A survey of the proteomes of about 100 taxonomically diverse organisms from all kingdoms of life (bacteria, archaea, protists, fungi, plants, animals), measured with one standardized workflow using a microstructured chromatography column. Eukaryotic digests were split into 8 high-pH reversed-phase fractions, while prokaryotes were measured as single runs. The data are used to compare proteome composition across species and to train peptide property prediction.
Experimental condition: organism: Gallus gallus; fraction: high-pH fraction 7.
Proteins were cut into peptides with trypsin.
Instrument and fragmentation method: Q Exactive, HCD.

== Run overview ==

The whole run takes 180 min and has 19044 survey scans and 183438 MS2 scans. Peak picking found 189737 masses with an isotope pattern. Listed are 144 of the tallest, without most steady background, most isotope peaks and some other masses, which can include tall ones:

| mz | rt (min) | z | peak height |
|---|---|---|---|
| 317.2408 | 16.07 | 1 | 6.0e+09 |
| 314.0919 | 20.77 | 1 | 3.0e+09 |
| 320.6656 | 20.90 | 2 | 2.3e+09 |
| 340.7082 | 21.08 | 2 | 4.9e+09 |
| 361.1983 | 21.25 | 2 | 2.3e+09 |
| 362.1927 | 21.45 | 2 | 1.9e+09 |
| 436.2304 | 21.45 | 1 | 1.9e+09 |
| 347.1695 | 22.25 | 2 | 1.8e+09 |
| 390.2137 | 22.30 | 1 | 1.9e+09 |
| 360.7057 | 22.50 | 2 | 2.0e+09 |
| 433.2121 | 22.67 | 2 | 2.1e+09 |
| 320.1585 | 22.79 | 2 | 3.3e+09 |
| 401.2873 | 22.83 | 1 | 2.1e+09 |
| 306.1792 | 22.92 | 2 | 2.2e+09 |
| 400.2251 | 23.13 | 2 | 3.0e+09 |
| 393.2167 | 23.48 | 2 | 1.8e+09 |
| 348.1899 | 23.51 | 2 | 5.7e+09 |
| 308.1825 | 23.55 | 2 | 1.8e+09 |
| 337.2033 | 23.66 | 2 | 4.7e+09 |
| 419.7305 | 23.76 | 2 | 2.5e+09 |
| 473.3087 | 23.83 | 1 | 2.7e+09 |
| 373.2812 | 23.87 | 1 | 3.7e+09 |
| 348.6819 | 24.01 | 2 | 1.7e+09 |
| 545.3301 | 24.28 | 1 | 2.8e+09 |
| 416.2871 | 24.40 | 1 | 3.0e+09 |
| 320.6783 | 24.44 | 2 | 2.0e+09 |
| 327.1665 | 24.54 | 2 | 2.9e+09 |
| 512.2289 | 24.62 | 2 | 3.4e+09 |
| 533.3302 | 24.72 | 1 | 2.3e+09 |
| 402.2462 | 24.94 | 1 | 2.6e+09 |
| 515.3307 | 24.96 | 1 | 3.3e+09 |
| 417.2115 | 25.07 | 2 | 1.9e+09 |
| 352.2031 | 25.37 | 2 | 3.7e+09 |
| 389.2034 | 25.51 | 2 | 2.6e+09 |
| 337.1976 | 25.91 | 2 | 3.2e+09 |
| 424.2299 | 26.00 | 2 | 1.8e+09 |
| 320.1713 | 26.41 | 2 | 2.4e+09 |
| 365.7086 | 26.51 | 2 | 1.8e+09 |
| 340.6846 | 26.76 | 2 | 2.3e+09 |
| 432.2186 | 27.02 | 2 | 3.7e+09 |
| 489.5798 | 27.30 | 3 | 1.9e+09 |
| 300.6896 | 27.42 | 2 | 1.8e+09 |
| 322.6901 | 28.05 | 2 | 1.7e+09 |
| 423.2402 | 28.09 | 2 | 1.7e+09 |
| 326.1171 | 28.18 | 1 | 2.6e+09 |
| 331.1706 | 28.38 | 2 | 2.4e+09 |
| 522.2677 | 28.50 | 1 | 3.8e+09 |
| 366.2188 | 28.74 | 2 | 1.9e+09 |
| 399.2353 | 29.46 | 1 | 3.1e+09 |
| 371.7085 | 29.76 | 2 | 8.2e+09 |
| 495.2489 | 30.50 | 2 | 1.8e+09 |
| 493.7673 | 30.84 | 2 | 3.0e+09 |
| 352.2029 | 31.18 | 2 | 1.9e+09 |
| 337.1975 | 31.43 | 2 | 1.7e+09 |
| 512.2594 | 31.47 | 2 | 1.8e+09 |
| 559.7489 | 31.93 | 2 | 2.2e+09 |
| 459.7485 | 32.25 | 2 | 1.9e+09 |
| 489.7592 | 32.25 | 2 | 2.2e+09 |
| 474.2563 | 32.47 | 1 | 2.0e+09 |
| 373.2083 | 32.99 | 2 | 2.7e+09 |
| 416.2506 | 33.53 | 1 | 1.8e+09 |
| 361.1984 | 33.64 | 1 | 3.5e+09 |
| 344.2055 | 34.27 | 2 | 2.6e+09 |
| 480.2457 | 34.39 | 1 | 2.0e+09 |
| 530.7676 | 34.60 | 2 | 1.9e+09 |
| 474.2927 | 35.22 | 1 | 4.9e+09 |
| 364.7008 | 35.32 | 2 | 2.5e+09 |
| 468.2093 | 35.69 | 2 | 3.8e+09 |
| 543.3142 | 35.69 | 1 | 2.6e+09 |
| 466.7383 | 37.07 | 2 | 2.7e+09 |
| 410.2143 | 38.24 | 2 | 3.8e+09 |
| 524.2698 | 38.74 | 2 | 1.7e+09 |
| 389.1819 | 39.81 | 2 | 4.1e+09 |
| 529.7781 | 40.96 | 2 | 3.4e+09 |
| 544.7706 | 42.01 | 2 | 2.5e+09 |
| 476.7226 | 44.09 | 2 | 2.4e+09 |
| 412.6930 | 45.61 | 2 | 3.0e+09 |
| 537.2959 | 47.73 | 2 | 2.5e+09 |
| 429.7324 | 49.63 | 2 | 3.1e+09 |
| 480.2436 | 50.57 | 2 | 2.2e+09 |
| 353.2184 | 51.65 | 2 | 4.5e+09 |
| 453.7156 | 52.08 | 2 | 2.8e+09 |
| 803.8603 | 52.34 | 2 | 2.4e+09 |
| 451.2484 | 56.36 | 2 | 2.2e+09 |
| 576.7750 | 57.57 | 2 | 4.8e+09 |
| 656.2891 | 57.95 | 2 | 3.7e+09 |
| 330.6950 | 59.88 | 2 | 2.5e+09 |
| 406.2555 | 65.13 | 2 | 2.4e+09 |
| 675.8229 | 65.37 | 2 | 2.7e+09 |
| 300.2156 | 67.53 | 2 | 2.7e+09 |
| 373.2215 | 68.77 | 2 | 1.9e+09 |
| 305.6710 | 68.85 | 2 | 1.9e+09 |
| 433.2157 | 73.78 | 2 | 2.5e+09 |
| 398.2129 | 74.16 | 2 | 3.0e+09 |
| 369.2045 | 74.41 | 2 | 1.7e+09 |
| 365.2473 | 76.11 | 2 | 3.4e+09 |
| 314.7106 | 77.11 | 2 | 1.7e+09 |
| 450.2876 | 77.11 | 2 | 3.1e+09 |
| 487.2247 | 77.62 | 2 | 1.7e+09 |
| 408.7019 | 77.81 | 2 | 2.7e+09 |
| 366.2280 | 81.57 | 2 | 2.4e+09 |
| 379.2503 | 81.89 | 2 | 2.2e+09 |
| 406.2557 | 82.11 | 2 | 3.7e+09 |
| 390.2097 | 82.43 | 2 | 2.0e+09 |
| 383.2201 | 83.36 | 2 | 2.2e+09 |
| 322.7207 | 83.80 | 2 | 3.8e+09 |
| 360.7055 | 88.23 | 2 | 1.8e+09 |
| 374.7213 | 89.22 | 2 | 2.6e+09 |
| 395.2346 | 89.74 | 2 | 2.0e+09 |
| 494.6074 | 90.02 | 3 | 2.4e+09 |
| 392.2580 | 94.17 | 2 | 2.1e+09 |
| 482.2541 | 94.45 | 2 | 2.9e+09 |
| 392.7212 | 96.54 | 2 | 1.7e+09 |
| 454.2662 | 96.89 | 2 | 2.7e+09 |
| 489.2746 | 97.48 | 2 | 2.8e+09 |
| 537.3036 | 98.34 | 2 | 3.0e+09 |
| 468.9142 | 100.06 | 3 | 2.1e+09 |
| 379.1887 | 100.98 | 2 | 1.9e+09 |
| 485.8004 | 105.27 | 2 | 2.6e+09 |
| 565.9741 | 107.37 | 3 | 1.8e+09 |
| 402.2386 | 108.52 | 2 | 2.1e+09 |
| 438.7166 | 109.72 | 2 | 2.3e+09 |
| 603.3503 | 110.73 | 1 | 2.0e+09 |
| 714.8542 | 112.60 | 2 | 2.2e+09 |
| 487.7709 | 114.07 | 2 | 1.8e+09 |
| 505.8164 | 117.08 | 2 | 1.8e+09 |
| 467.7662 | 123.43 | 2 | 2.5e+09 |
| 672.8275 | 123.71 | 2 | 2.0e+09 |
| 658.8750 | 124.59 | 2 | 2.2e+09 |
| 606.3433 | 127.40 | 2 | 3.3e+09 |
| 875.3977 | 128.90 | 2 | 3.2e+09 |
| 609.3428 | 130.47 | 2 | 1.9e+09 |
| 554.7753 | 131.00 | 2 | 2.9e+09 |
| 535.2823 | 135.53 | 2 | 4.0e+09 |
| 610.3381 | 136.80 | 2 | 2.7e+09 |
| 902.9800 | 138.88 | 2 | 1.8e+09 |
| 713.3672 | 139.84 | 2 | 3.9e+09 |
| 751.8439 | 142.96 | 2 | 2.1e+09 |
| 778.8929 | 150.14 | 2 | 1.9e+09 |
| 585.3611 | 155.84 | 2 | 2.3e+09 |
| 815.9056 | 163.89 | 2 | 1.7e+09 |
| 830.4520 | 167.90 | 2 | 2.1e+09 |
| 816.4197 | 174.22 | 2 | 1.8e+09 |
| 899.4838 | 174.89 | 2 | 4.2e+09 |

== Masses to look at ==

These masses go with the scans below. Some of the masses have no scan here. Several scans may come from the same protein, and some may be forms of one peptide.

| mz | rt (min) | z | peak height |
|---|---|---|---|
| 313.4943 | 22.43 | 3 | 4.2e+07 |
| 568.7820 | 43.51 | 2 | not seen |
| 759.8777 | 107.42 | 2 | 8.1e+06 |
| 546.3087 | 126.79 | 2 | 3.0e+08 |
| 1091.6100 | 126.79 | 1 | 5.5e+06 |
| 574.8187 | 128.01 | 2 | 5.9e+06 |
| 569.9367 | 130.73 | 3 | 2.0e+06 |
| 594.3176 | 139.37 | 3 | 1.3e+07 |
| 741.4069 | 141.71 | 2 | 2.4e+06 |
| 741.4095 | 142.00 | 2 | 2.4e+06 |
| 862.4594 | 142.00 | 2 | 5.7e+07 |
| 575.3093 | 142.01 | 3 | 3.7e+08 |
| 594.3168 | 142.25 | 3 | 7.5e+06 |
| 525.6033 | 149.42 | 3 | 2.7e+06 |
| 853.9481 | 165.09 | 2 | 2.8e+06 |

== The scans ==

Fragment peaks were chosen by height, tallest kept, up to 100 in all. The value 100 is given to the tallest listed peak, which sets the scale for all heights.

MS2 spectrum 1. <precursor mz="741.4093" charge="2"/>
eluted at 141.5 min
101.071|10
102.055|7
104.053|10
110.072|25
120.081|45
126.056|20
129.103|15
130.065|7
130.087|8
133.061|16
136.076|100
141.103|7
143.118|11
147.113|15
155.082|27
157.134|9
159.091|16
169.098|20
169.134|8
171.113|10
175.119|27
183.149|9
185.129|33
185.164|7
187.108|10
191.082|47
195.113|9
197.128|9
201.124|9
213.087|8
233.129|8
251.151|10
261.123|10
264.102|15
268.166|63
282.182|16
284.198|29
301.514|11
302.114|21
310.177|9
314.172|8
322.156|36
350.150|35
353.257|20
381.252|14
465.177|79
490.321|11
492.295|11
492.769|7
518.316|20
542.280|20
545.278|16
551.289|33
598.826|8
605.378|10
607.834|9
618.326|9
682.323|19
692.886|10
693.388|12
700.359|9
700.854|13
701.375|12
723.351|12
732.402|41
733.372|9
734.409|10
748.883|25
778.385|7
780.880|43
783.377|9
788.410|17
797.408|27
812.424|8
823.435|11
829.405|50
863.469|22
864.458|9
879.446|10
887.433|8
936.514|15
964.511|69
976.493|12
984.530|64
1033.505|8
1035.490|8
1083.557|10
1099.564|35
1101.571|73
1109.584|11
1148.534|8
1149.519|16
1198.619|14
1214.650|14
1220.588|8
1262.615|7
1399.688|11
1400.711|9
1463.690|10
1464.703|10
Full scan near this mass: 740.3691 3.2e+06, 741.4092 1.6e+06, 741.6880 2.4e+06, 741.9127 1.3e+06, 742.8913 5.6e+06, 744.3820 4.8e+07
Fragment assignments: {"y1 +R": 175.119, "y4 +GFL": 492.295, "y5 +L": 605.378, "y7 +EE": 863.469, "y8 +T": 964.511, "y9 +H": 1101.571, "y9^2+": 551.289, "y10 +L": 1214.650, "y10^2+": 607.834, "y12^2+ +GL": 692.886, "b2 +PG": 155.082, "b3 +L": 268.166, "b4 +L": 381.252, "b5 +H": 518.316, "b6^2+ +T": 310.177, "y9-H2O": 1083.557, "y9-H2O^2+": 542.280, "y10-H2O^2+": 598.826, "a4": 353.257, "prec-H2O^2+": 732.402, "int(GLL)": 284.198, "imm E": 102.055, "imm H": 110.072, "imm F": 120.081, "y12^2+ iso1": 693.388}
Call: PGLLHTEELGFLR
ID confidence: almost certain
Source protein: Hsc70-interacting protein (ST13, Q5ZLF0)

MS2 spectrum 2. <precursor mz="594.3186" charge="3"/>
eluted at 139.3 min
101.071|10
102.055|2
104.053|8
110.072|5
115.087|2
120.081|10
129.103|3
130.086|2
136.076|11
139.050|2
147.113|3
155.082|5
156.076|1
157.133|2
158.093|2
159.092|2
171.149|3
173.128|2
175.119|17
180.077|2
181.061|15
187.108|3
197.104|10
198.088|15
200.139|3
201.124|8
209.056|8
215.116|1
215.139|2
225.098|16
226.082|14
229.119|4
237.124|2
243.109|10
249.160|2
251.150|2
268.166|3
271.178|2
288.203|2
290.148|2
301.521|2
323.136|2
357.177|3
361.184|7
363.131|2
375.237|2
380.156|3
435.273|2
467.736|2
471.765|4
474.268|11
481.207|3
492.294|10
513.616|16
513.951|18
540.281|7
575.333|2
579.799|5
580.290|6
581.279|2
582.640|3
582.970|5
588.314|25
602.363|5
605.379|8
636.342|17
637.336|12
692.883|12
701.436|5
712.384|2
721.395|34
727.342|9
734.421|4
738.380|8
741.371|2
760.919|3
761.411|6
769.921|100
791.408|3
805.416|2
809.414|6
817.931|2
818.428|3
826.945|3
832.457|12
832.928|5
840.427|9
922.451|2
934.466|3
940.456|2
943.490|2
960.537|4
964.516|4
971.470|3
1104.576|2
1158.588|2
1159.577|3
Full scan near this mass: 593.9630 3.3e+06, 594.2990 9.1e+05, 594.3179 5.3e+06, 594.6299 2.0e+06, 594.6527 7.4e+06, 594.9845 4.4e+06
Relative to scan 1, the neutral mass is about 299.13 Da heavier. The peaks in common include scan 1's y1, y4, y5 and y8.
Fragment assignments: {"y1 +R": 175.119, "y2 +L": 288.203, "y3 +F": 435.273, "y4 +G": 492.294, "y5 +L": 605.379, "y6 +E": 734.421, "y8 +TE": 964.516, "y9 +H(cam)": 1158.588, "y9^2+": 579.799, "y10^2+ +L": 636.342, "y11^2+ +L": 692.883, "y12^2+ +G": 721.395, "y13^2+ +P": 769.921, "y13^3+": 513.616, "y14^2+ +N": 826.945, "b2 +QN": 243.109, "y1-NH3": 158.093, "y2-NH3": 271.178, "y12-H2O^2+": 712.384, "y13-H2O^2+": 760.919, "y13-NH3^2+": 761.411, "y14-H2O^2+": 817.931, "y14-NH3^2+": 818.428, "b2-H2O": 225.098, "b2-NH3": 226.082, "b3-NH3": 323.136, "b4-NH3": 380.156, "a1": 101.071, "a2": 215.116, "prec-H2O^3+": 588.314, "int(PG)": 155.082, "int(PGL)": 268.166, "int(PGLLH(cam))": 575.333, "imm E": 102.055, "imm H": 110.072, "imm F": 120.081, "y13^3+ iso1": 513.951}
Call: QNPGLLH(cam)TEELGFLR
ID confidence: highly likely
Source protein: Hsc70-interacting protein (ST13, Q5ZLF0)

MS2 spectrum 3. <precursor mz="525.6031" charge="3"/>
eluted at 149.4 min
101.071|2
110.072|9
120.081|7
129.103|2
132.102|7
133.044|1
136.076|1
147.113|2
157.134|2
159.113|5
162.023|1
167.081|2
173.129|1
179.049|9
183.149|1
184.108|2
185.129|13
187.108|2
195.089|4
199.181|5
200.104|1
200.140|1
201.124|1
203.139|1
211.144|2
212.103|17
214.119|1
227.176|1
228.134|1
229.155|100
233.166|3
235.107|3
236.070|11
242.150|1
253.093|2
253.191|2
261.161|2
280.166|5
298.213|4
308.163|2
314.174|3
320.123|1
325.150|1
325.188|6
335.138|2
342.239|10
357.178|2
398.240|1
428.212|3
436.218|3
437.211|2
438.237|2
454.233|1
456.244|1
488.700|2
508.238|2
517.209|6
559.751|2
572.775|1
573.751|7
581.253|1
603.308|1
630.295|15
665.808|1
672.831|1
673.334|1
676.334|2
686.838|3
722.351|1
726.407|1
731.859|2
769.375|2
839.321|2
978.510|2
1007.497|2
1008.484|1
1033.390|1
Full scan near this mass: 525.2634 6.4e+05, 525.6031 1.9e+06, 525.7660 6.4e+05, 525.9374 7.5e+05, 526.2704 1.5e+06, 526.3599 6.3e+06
Fragment assignments: {"y1 +L": 132.102, "y2 +A": 203.139, "b2 +LL": 227.176, "b9": 1007.497, "b11^2+ +HD": 630.295, "b12^2+ +L": 686.838, "b13^2+ +A": 722.351, "y2-H2O": 185.129, "y3-H2O": 298.213, "y12-H2O^2+": 665.808, "a2": 199.181, "imm H": 110.072}
Call: LLGHWEEAAHDLAL
ID confidence: more likely than not
Source protein: Hsc70-interacting protein (ST13, Q5ZLF0) (or a close relative), if the peptide is right

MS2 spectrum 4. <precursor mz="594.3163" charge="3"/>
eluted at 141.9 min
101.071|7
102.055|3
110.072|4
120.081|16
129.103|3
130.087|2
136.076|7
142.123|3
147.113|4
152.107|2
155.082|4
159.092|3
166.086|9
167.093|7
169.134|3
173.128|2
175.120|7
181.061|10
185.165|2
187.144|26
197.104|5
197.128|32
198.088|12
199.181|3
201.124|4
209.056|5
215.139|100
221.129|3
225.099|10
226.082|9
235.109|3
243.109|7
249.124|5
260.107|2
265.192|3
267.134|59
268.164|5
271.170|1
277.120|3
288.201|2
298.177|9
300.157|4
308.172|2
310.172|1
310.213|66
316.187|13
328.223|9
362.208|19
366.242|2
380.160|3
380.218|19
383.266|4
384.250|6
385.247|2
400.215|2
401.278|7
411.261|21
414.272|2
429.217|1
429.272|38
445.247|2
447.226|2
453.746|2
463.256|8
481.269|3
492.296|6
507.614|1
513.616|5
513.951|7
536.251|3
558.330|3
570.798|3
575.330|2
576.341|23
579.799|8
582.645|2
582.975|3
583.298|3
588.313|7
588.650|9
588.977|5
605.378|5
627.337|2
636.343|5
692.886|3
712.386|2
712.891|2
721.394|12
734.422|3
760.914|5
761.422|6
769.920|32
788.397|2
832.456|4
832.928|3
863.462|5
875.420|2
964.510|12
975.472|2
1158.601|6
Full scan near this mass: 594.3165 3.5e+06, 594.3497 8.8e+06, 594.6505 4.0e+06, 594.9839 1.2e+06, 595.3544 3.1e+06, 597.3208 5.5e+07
The same precursor as scan 2, but 3 min later. Shared peaks include that scan's y8, y9, y9^2+, y10^2+, y11^2+, y12^2+, y13^2+ and y13^3+.
Fragment assignments: {"y1 +R": 175.120, "y2 +L": 288.201, "y4 +GF": 492.296, "y5 +L": 605.378, "y6 +E": 734.422, "y7 +E": 863.462, "y8 +T": 964.510, "y9 +H(cam)": 1158.601, "y9^2+": 579.799, "y10^2+ +L": 636.343, "y11^2+ +L": 692.886, "y12^2+ +G": 721.394, "y12^3+": 481.269, "y13^2+ +P": 769.920, "y13^3+": 513.616, "b2 +QN": 243.109, "y9-H2O^2+": 570.798, "y10-H2O^2+": 627.337, "y12-H2O^2+": 712.386, "y13-H2O^2+": 760.914, "b2-H2O": 225.099, "b2-NH3": 226.082, "b4-NH3": 380.160, "b7-H2O^2+": 400.215, "a1": 101.071, "prec-H2O^3+": 588.313, "int(PGL)": 268.164, "int(ELG)": 300.157, "int(ELGF)": 447.226, "int(PGLLH(cam))": 575.330, "imm E": 102.055, "imm H": 110.072, "imm F": 120.081, "y13^3+ iso1": 513.951, "prec-H2O^3+ iso1": 588.650, "y12-H2O^2+ iso1": 712.891, "y13-H2O^2+ iso1": 761.422}
Call: QNPGLLH(cam)TEELGFLR
ID confidence: highly likely
Source protein: Hsc70-interacting protein (ST13, Q5ZLF0)

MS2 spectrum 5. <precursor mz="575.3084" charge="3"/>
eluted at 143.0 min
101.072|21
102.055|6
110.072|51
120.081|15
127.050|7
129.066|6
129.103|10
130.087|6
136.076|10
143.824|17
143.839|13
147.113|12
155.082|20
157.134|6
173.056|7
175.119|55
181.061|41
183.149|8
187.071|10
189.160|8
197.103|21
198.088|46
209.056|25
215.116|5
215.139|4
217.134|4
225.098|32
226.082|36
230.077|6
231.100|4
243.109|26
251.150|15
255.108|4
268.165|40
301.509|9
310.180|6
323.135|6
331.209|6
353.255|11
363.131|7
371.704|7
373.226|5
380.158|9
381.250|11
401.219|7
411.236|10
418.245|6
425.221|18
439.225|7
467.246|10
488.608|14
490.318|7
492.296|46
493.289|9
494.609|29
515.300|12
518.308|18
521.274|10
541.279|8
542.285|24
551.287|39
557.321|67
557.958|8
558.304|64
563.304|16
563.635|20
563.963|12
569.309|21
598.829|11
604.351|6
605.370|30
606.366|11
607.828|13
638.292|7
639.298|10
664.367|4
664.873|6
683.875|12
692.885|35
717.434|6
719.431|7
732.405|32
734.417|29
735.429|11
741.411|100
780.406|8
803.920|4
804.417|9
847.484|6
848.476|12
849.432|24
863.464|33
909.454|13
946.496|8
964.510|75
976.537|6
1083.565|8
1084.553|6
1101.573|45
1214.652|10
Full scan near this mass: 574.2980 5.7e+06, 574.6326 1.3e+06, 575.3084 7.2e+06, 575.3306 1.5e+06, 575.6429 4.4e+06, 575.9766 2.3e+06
Against scan 4, the neutral mass is about 57.02 Da lighter. Shared peaks include scan 4's b2, y1, y4, y5, y6, y7 and y8. Shifted by that mass, divided by the ion's charge: scan 4's y9 to 1101.573, y9^2+ to 551.287, y10^2+ to 607.828, y11^2+ to 664.367, y12^2+ to 692.885.
Fragment assignments: {"y1 +R": 175.119, "y4 +GFL": 492.296, "y5 +L": 605.370, "y6 +E": 734.417, "y7 +E": 863.464, "y8 +T": 964.510, "y9 +H": 1101.573, "y9^2+": 551.287, "y10 +L": 1214.652, "y10^2+": 607.828, "y11^2+ +L": 664.367, "y12^2+ +G": 692.885, "y13^2+ +P": 741.411, "y13^3+": 494.609, "b2 +QN": 243.109, "y3-NH3": 418.245, "y8-H2O": 946.496, "y9-H2O": 1083.565, "y9-NH3": 1084.553, "y9-H2O^2+": 542.285, "y10-H2O^2+": 598.829, "y12-H2O^2+": 683.875, "y13-H2O^2+": 732.405, "b2-H2O": 225.098, "b2-NH3": 226.082, "b3-NH3": 323.135, "b4-NH3": 380.158, "b7-H2O^2+": 371.704, "a1": 101.072, "a2": 215.116, "prec-H2O^3+": 569.309, "int(PG)": 155.082, "int(TE)": 231.100, "int(LH)": 251.150, "int(PGL)": 268.165, "int(PGLL)": 381.250, "int(PGLLH)": 518.308, "imm E": 102.055, "imm H": 110.072, "imm F": 120.081}
Call: QNPGLLHTEELGFLR
ID confidence: almost certain
Source protein: Hsc70-interacting protein (ST13, Q5ZLF0)

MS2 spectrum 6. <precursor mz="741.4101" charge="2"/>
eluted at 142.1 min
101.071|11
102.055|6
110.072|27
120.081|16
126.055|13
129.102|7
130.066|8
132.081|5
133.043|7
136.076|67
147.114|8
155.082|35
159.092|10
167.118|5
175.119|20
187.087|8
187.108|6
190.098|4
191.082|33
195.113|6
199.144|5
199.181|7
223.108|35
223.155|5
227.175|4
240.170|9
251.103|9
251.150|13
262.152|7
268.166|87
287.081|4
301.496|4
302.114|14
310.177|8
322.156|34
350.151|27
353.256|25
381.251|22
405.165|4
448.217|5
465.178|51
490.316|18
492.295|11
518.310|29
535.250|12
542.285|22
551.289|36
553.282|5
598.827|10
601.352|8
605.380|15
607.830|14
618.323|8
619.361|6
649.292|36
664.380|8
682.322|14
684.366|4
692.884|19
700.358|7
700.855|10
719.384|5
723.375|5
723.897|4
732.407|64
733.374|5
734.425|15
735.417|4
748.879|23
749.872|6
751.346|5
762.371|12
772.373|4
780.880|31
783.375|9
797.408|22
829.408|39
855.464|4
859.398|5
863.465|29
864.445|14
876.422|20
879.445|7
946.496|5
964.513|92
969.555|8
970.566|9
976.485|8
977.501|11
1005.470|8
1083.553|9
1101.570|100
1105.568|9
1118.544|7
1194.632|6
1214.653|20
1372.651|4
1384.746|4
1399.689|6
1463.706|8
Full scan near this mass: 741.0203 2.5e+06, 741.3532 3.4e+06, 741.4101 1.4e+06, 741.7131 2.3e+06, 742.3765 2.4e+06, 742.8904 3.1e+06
The same precursor as scan 1. The peaks in common include scan 1's y5, y7, y8, y9, y9^2+, y10, y10^2+ and y12^2+.
Fragment assignments: {"y1 +R": 175.119, "y4 +GFL": 492.295, "y5 +L": 605.380, "y6 +E": 734.425, "y7 +E": 863.465, "y8 +T": 964.513, "y9 +H": 1101.570, "y9^2+": 551.289, "y10 +L": 1214.653, "y10^2+": 607.830, "y11^2+ +L": 664.380, "y12^2+ +G": 692.884, "b2 +PG": 155.082, "b3 +L": 268.166, "b4 +L": 381.251, "b5 +H": 518.310, "b6 +T": 619.361, "y8-H2O": 946.496, "y9-H2O": 1083.553, "y9-H2O^2+": 542.285, "y10-H2O^2+": 598.827, "y12-NH3^2+": 684.366, "b6-H2O": 601.352, "a3": 240.170, "a4": 353.256, "a5": 490.316, "prec-H2O^2+": 732.407, "int(LL-CO)": 199.181, "int(LH-CO)": 223.155, "int(LL)": 227.175, "int(LH)": 251.150, "imm E": 102.055, "imm H": 110.072, "imm F": 120.081}
Call: PGLLHTEELGFLR
ID confidence: almost certain
Source protein: Hsc70-interacting protein (ST13, Q5ZLF0)

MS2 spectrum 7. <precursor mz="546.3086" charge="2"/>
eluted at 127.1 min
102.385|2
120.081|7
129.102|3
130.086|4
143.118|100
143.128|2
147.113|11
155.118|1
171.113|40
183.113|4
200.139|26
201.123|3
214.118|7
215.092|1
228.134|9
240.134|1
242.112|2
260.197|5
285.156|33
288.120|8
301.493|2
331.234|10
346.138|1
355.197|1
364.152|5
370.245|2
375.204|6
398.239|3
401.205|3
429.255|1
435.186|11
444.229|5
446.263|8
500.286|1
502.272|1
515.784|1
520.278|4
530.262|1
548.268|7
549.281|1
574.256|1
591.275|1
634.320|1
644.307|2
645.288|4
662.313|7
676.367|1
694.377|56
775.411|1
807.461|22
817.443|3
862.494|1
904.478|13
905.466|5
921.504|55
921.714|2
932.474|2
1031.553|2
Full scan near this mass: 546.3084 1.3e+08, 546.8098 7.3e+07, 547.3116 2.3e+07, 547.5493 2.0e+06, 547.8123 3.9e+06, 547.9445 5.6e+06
Fragment assignments: {"y1 +K": 147.113, "y2 +I": 260.197, "y3 +A": 331.234, "y4 +D": 446.263, "y6 +FT": 694.377, "y7 +L": 807.461, "y8 +N": 921.504, "b2 +AV": 171.113, "b3 +N": 285.156, "b4 +L": 398.239, "y1-H2O": 129.102, "y1-NH3": 130.086, "y6-H2O": 676.367, "y8-NH3": 904.478, "y9-NH3^2+": 502.272, "a2": 143.118, "a4": 370.245, "int(NL-CO)": 200.139, "int(VN)": 214.118, "int(NL)": 228.134, "int(TDA)": 288.120, "int(FTD-H2O)": 346.138, "int(FTD)": 364.152, "int(NLF)": 375.204, "int(TDAI)": 401.205, "int(FTDA)": 435.186, "imm F": 120.081}
Call: AVNLFTDAIK
ID confidence: almost certain
Source protein: Hsc70-interacting protein (ST13, Q5ZLF0)

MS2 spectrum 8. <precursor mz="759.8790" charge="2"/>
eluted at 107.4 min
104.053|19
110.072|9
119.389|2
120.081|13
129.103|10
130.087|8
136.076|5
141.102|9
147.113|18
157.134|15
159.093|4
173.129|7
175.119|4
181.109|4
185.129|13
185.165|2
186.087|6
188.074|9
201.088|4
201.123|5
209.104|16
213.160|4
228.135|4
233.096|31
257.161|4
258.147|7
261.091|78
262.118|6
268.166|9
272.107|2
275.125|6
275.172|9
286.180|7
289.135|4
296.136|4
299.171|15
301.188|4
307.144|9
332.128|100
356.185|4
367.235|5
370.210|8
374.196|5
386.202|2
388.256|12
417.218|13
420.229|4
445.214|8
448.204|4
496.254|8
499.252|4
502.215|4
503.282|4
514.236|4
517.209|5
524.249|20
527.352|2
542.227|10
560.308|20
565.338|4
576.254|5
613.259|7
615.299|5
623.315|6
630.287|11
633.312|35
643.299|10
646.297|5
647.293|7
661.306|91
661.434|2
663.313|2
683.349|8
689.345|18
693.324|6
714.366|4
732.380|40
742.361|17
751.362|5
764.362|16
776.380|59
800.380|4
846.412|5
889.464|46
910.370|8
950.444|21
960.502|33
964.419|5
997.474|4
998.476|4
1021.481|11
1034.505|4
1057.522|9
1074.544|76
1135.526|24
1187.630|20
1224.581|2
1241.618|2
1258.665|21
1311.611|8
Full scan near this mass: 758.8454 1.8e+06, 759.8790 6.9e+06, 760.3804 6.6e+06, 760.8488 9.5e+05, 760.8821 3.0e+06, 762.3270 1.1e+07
Fragment assignments: {"y1 +K": 147.113, "y2 +Q": 275.172, "y3 +L": 388.256, "y4 +D": 503.282, "y5 +G": 560.308, "y6 +E": 689.345, "y7 +S": 776.380, "y8 +L": 889.464, "y9 +A": 960.502, "y10 +N": 1074.544, "y11 +I": 1187.630, "y12 +A": 1258.665, "b2 +ME": 261.091, "b3 +A": 332.128, "b4 +I": 445.214, "b6 +NA": 630.287, "y1-H2O": 129.103, "y1-NH3": 130.087, "y2-H2O": 257.161, "y2-NH3": 258.147, "y10-NH3": 1057.522, "b5-NH3": 542.227, "a2": 233.096, "a4": 417.218, "prec-NH3^2+": 751.362, "int(AI-CO)": 157.134, "int(LS-CO)": 173.129, "int(AI)": 185.129, "int(NA)": 186.087, "int(EA)": 201.088, "int(LS)": 201.123, "int(IN)": 228.135, "int(AIN)": 299.171, "int(AINA)": 370.210, "int(NALS)": 386.202, "imm M": 104.053}
Call: MEAINALSEGDLQK
ID confidence: almost certain
Source protein: Hsc70-interacting protein (ST13, Q5ZLF0)

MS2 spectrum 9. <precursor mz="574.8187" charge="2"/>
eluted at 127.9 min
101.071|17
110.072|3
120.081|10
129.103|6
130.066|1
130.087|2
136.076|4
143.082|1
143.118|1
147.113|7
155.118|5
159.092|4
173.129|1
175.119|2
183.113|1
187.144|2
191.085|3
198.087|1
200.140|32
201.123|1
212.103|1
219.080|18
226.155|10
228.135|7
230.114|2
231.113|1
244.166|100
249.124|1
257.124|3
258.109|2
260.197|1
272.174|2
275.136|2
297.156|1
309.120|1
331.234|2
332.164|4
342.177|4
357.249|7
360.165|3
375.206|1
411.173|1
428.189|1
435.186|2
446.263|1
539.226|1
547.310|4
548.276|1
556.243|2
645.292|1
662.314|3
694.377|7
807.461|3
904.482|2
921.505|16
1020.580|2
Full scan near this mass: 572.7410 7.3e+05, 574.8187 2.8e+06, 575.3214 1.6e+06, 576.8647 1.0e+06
Against scan 7, this peptide measures about 57.02 Da heavier. Shared peaks include scan 7's y1, y2, y3, y4, y6, y7 and y8. Moved by the same mass: that scan's b2 to 228.135, b3 to 342.177.
Fragment assignments: {"y1 +K": 147.113, "y2 +I": 260.197, "y3 +A": 331.234, "y4 +D": 446.263, "y5 +T": 547.310, "y6 +F": 694.377, "y7 +L": 807.461, "y8 +N": 921.505, "y9 +V": 1020.580, "b2 +(cam)-AV": 228.135, "b3 +N": 342.177, "y1-H2O": 129.103, "y1-NH3": 130.087, "y8-NH3": 904.482, "a1": 101.071, "a2": 200.140, "int(NLF)": 375.206, "int(FTDA)": 435.186, "imm F": 120.081}
Call: (cam)-AVNLFTDAIK
ID confidence: highly likely
Source protein: Hsc70-interacting protein (ST13, Q5ZLF0)

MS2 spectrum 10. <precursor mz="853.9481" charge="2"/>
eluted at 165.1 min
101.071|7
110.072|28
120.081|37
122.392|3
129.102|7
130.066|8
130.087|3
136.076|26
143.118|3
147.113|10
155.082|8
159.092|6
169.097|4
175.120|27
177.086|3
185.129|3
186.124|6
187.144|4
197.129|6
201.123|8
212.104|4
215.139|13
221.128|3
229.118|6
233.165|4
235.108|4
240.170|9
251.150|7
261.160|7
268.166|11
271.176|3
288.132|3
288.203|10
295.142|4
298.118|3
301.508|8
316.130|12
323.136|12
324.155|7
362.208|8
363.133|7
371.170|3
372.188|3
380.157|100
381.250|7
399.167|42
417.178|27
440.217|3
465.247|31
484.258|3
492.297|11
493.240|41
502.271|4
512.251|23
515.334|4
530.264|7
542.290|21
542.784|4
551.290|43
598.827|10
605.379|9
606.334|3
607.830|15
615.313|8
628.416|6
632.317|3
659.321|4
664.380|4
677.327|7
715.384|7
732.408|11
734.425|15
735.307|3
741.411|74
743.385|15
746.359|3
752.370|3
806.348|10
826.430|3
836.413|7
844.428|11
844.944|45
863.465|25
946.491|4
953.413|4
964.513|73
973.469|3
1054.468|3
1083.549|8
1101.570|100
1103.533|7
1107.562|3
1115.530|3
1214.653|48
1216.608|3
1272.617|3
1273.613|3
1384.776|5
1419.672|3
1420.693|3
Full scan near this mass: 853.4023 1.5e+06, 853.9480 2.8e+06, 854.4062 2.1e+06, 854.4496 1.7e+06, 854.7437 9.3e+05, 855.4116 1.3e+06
Against scan 5, this peptide measures about 17.02 Da lighter. Recurring here: that scan's y7, y8, y9, y9^2+, y10, y10^2+, y11^2+ and y13^2+.
Fragment assignments: {"y1 +R": 175.120, "y2 +L": 288.203, "y4 +GF": 492.297, "y5 +L": 605.379, "y6 +E": 734.425, "y7 +E": 863.465, "y8 +T": 964.513, "y9 +H": 1101.570, "y9^2+": 551.290, "y10 +L": 1214.653, "y10^2+": 607.830, "y11^2+ +L": 664.380, "y12 +G": 1384.776, "y13^2+ +P": 741.411, "b3 +(pyro)-QNP": 323.136, "b4 +G": 380.157, "b5 +L": 493.240, "b6 +L": 606.334, "b7 +H": 743.385, "b8 +T": 844.428, "b9 +E": 973.469, "b12 +ELG": 1272.617, "y2-NH3": 271.176, "y8-H2O": 946.491, "y9-H2O": 1083.549, "y9-H2O^2+": 542.290, "y10-H2O^2+": 598.827, "y13-H2O^2+": 732.408, "b4-NH3": 363.133, "b8-H2O": 826.430, "a3": 295.142, "a5": 465.247, "prec-H2O^2+": 844.944, "int(PG)": 155.082, "int(NP)": 212.104, "int(FL-CO)": 233.165, "int(LH)": 251.150, "int(FL)": 261.160, "int(PGL)": 268.166, "int(PGLL)": 381.250, "imm Q": 101.071, "imm H": 110.072, "imm F": 120.081, "b12 iso1": 1273.613}
Call: (pyro)-QNPGLLHTEELGFLR
ID confidence: almost certain
Source protein: Hsc70-interacting protein (ST13, Q5ZLF0)

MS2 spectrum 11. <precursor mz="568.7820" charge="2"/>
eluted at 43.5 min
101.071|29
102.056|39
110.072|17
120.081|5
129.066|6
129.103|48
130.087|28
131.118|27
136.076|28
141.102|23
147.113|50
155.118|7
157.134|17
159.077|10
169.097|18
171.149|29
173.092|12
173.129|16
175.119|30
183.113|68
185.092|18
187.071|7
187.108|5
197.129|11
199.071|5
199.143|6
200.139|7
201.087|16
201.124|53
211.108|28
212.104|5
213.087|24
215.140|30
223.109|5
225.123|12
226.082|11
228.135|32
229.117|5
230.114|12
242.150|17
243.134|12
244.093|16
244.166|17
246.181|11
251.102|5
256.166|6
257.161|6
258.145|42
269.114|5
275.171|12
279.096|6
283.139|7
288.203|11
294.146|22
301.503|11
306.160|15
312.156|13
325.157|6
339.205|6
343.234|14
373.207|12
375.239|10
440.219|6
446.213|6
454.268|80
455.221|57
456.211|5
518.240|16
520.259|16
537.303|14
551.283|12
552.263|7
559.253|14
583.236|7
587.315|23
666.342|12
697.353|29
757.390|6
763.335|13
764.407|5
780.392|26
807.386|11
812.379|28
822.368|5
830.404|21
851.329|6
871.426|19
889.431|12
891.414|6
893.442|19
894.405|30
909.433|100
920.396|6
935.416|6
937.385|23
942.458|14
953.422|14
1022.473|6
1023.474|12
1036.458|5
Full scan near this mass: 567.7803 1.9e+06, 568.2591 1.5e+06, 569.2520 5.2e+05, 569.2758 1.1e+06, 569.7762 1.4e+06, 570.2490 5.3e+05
Fragment assignments: {"y1 +K": 147.113, "y6": 697.353, "y7 +D": 812.379, "y8 +P": 909.433, "y8^2+": 455.221, "y9 +N": 1023.474, "b2 +IN": 228.135, "b4 +PD": 440.219, "y1-H2O": 129.103, "y1-NH3": 130.087, "y8-H2O": 891.414, "y8-H2O^2+": 446.213, "b2-NH3": 211.108, "a2": 200.139, "imm Q": 101.071, "imm Y": 136.076}
Call: INPDSAQTYK
ID confidence: almost certain
Source protein: Hsc70-interacting protein (ST13, Q5ZLF0)

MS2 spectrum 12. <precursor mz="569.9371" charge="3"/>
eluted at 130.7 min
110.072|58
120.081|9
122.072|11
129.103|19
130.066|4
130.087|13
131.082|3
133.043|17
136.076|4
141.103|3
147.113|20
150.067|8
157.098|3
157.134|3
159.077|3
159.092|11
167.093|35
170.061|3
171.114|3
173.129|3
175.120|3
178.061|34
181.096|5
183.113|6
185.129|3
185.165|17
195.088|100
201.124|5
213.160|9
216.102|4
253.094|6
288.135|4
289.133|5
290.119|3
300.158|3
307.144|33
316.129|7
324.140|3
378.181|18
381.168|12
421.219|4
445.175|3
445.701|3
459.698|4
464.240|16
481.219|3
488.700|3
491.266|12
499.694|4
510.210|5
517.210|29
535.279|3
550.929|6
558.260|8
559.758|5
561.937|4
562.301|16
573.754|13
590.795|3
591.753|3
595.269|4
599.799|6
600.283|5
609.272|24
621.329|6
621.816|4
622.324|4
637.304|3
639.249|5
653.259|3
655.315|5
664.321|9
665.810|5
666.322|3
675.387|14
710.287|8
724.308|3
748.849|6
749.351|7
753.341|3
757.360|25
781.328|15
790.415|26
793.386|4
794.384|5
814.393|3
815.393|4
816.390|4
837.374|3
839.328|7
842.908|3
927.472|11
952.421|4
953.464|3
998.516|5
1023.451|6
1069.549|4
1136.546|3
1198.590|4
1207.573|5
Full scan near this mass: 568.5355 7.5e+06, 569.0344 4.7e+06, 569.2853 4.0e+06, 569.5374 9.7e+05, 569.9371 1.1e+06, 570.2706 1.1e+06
Fragment assignments: {"y1 +K": 147.113, "y2 +C(cam)": 307.144, "y3 +A": 378.181, "y4 +L": 491.266, "y5 +A": 562.301, "y6 +L": 675.387, "y7 +D": 790.415, "y8 +H": 927.472, "y8^2+": 464.240, "y9 +A": 998.516, "y10 +A": 1069.549, "y10^2+": 535.279, "y11 +E": 1198.590, "y11^2+": 599.799, "y12^2+ +E": 664.321, "y13^2+ +W": 757.360, "y14^3+ +H": 550.929, "b2 +GH": 195.088, "b3 +W": 381.168, "b4 +E": 510.210, "b5 +E": 639.249, "b6 +A": 710.287, "b7 +A": 781.328, "b8^2+ +H": 459.698, "b9^2+ +D": 517.210, "b10^2+ +L": 573.754, "b11^2+ +A": 609.272, "b12^2+ +L": 665.810, "y1-H2O": 129.103, "y1-NH3": 130.087, "y2-H2O": 289.133, "y2-NH3": 290.119, "y11-H2O^2+": 590.795, "y12-H2O^2+": 655.315, "y13-NH3^2+": 748.849, "a2": 167.093, "int(LA-CO)": 157.134, "int(LA)": 185.129, "int(HD)": 253.094, "int(WE-CO)": 288.135, "int(DLA)": 300.158, "int(WE)": 316.129, "int(WEE)": 445.175, "imm H": 110.072, "imm C(cam)": 133.043, "imm W": 159.092, "y13-NH3^2+ iso1": 749.351}
Call: GHWEEAAHDLALAC(cam)K
ID confidence: almost certain
Source protein: Hsc70-interacting protein (ST13, Q5ZLF0) (or a close relative)

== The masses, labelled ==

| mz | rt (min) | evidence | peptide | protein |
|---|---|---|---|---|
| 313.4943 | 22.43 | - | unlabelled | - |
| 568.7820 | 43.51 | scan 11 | INPDSAQTYK | ST13 |
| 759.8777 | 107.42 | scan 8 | MEAINALSEGDLQK | ST13 |
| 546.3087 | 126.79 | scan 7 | AVNLFTDAIK | ST13 |
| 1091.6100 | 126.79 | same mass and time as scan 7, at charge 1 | AVNLFTDAIK | ST13 |
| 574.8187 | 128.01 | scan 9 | (cam)-AVNLFTDAIK | ST13 |
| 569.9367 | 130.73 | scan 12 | GHWEEAAHDLALAC(cam)K | ST13 (or a close relative) |
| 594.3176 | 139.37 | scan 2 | QNPGLLH(cam)TEELGFLR | ST13 |
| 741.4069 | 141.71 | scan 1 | PGLLHTEELGFLR | ST13 |
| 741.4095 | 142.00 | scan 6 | PGLLHTEELGFLR | ST13 |
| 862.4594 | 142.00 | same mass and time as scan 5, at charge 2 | QNPGLLHTEELGFLR | ST13 |
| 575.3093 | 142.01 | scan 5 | QNPGLLHTEELGFLR | ST13 |
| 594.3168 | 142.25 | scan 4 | QNPGLLH(cam)TEELGFLR | ST13 |
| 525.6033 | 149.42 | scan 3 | LLGHWEEAAHDLAL (uncertain) | ST13 (or a close relative), if the peptide is right |
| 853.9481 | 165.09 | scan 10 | (pyro)-QNPGLLHTEELGFLR | ST13 |

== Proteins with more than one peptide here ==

- Scans 1, 2, 4, 5, 6, 7, 8, 9, 10, 11 and 12: 6 peptides of Hsc70-interacting protein (ST13, Q5ZLF0). These scans cover residues 18-32, 117-140, 175-184 and 194-208 of its 361 residues. 1 of the peptides could also come from a close relative. Scan 3 may belong here too.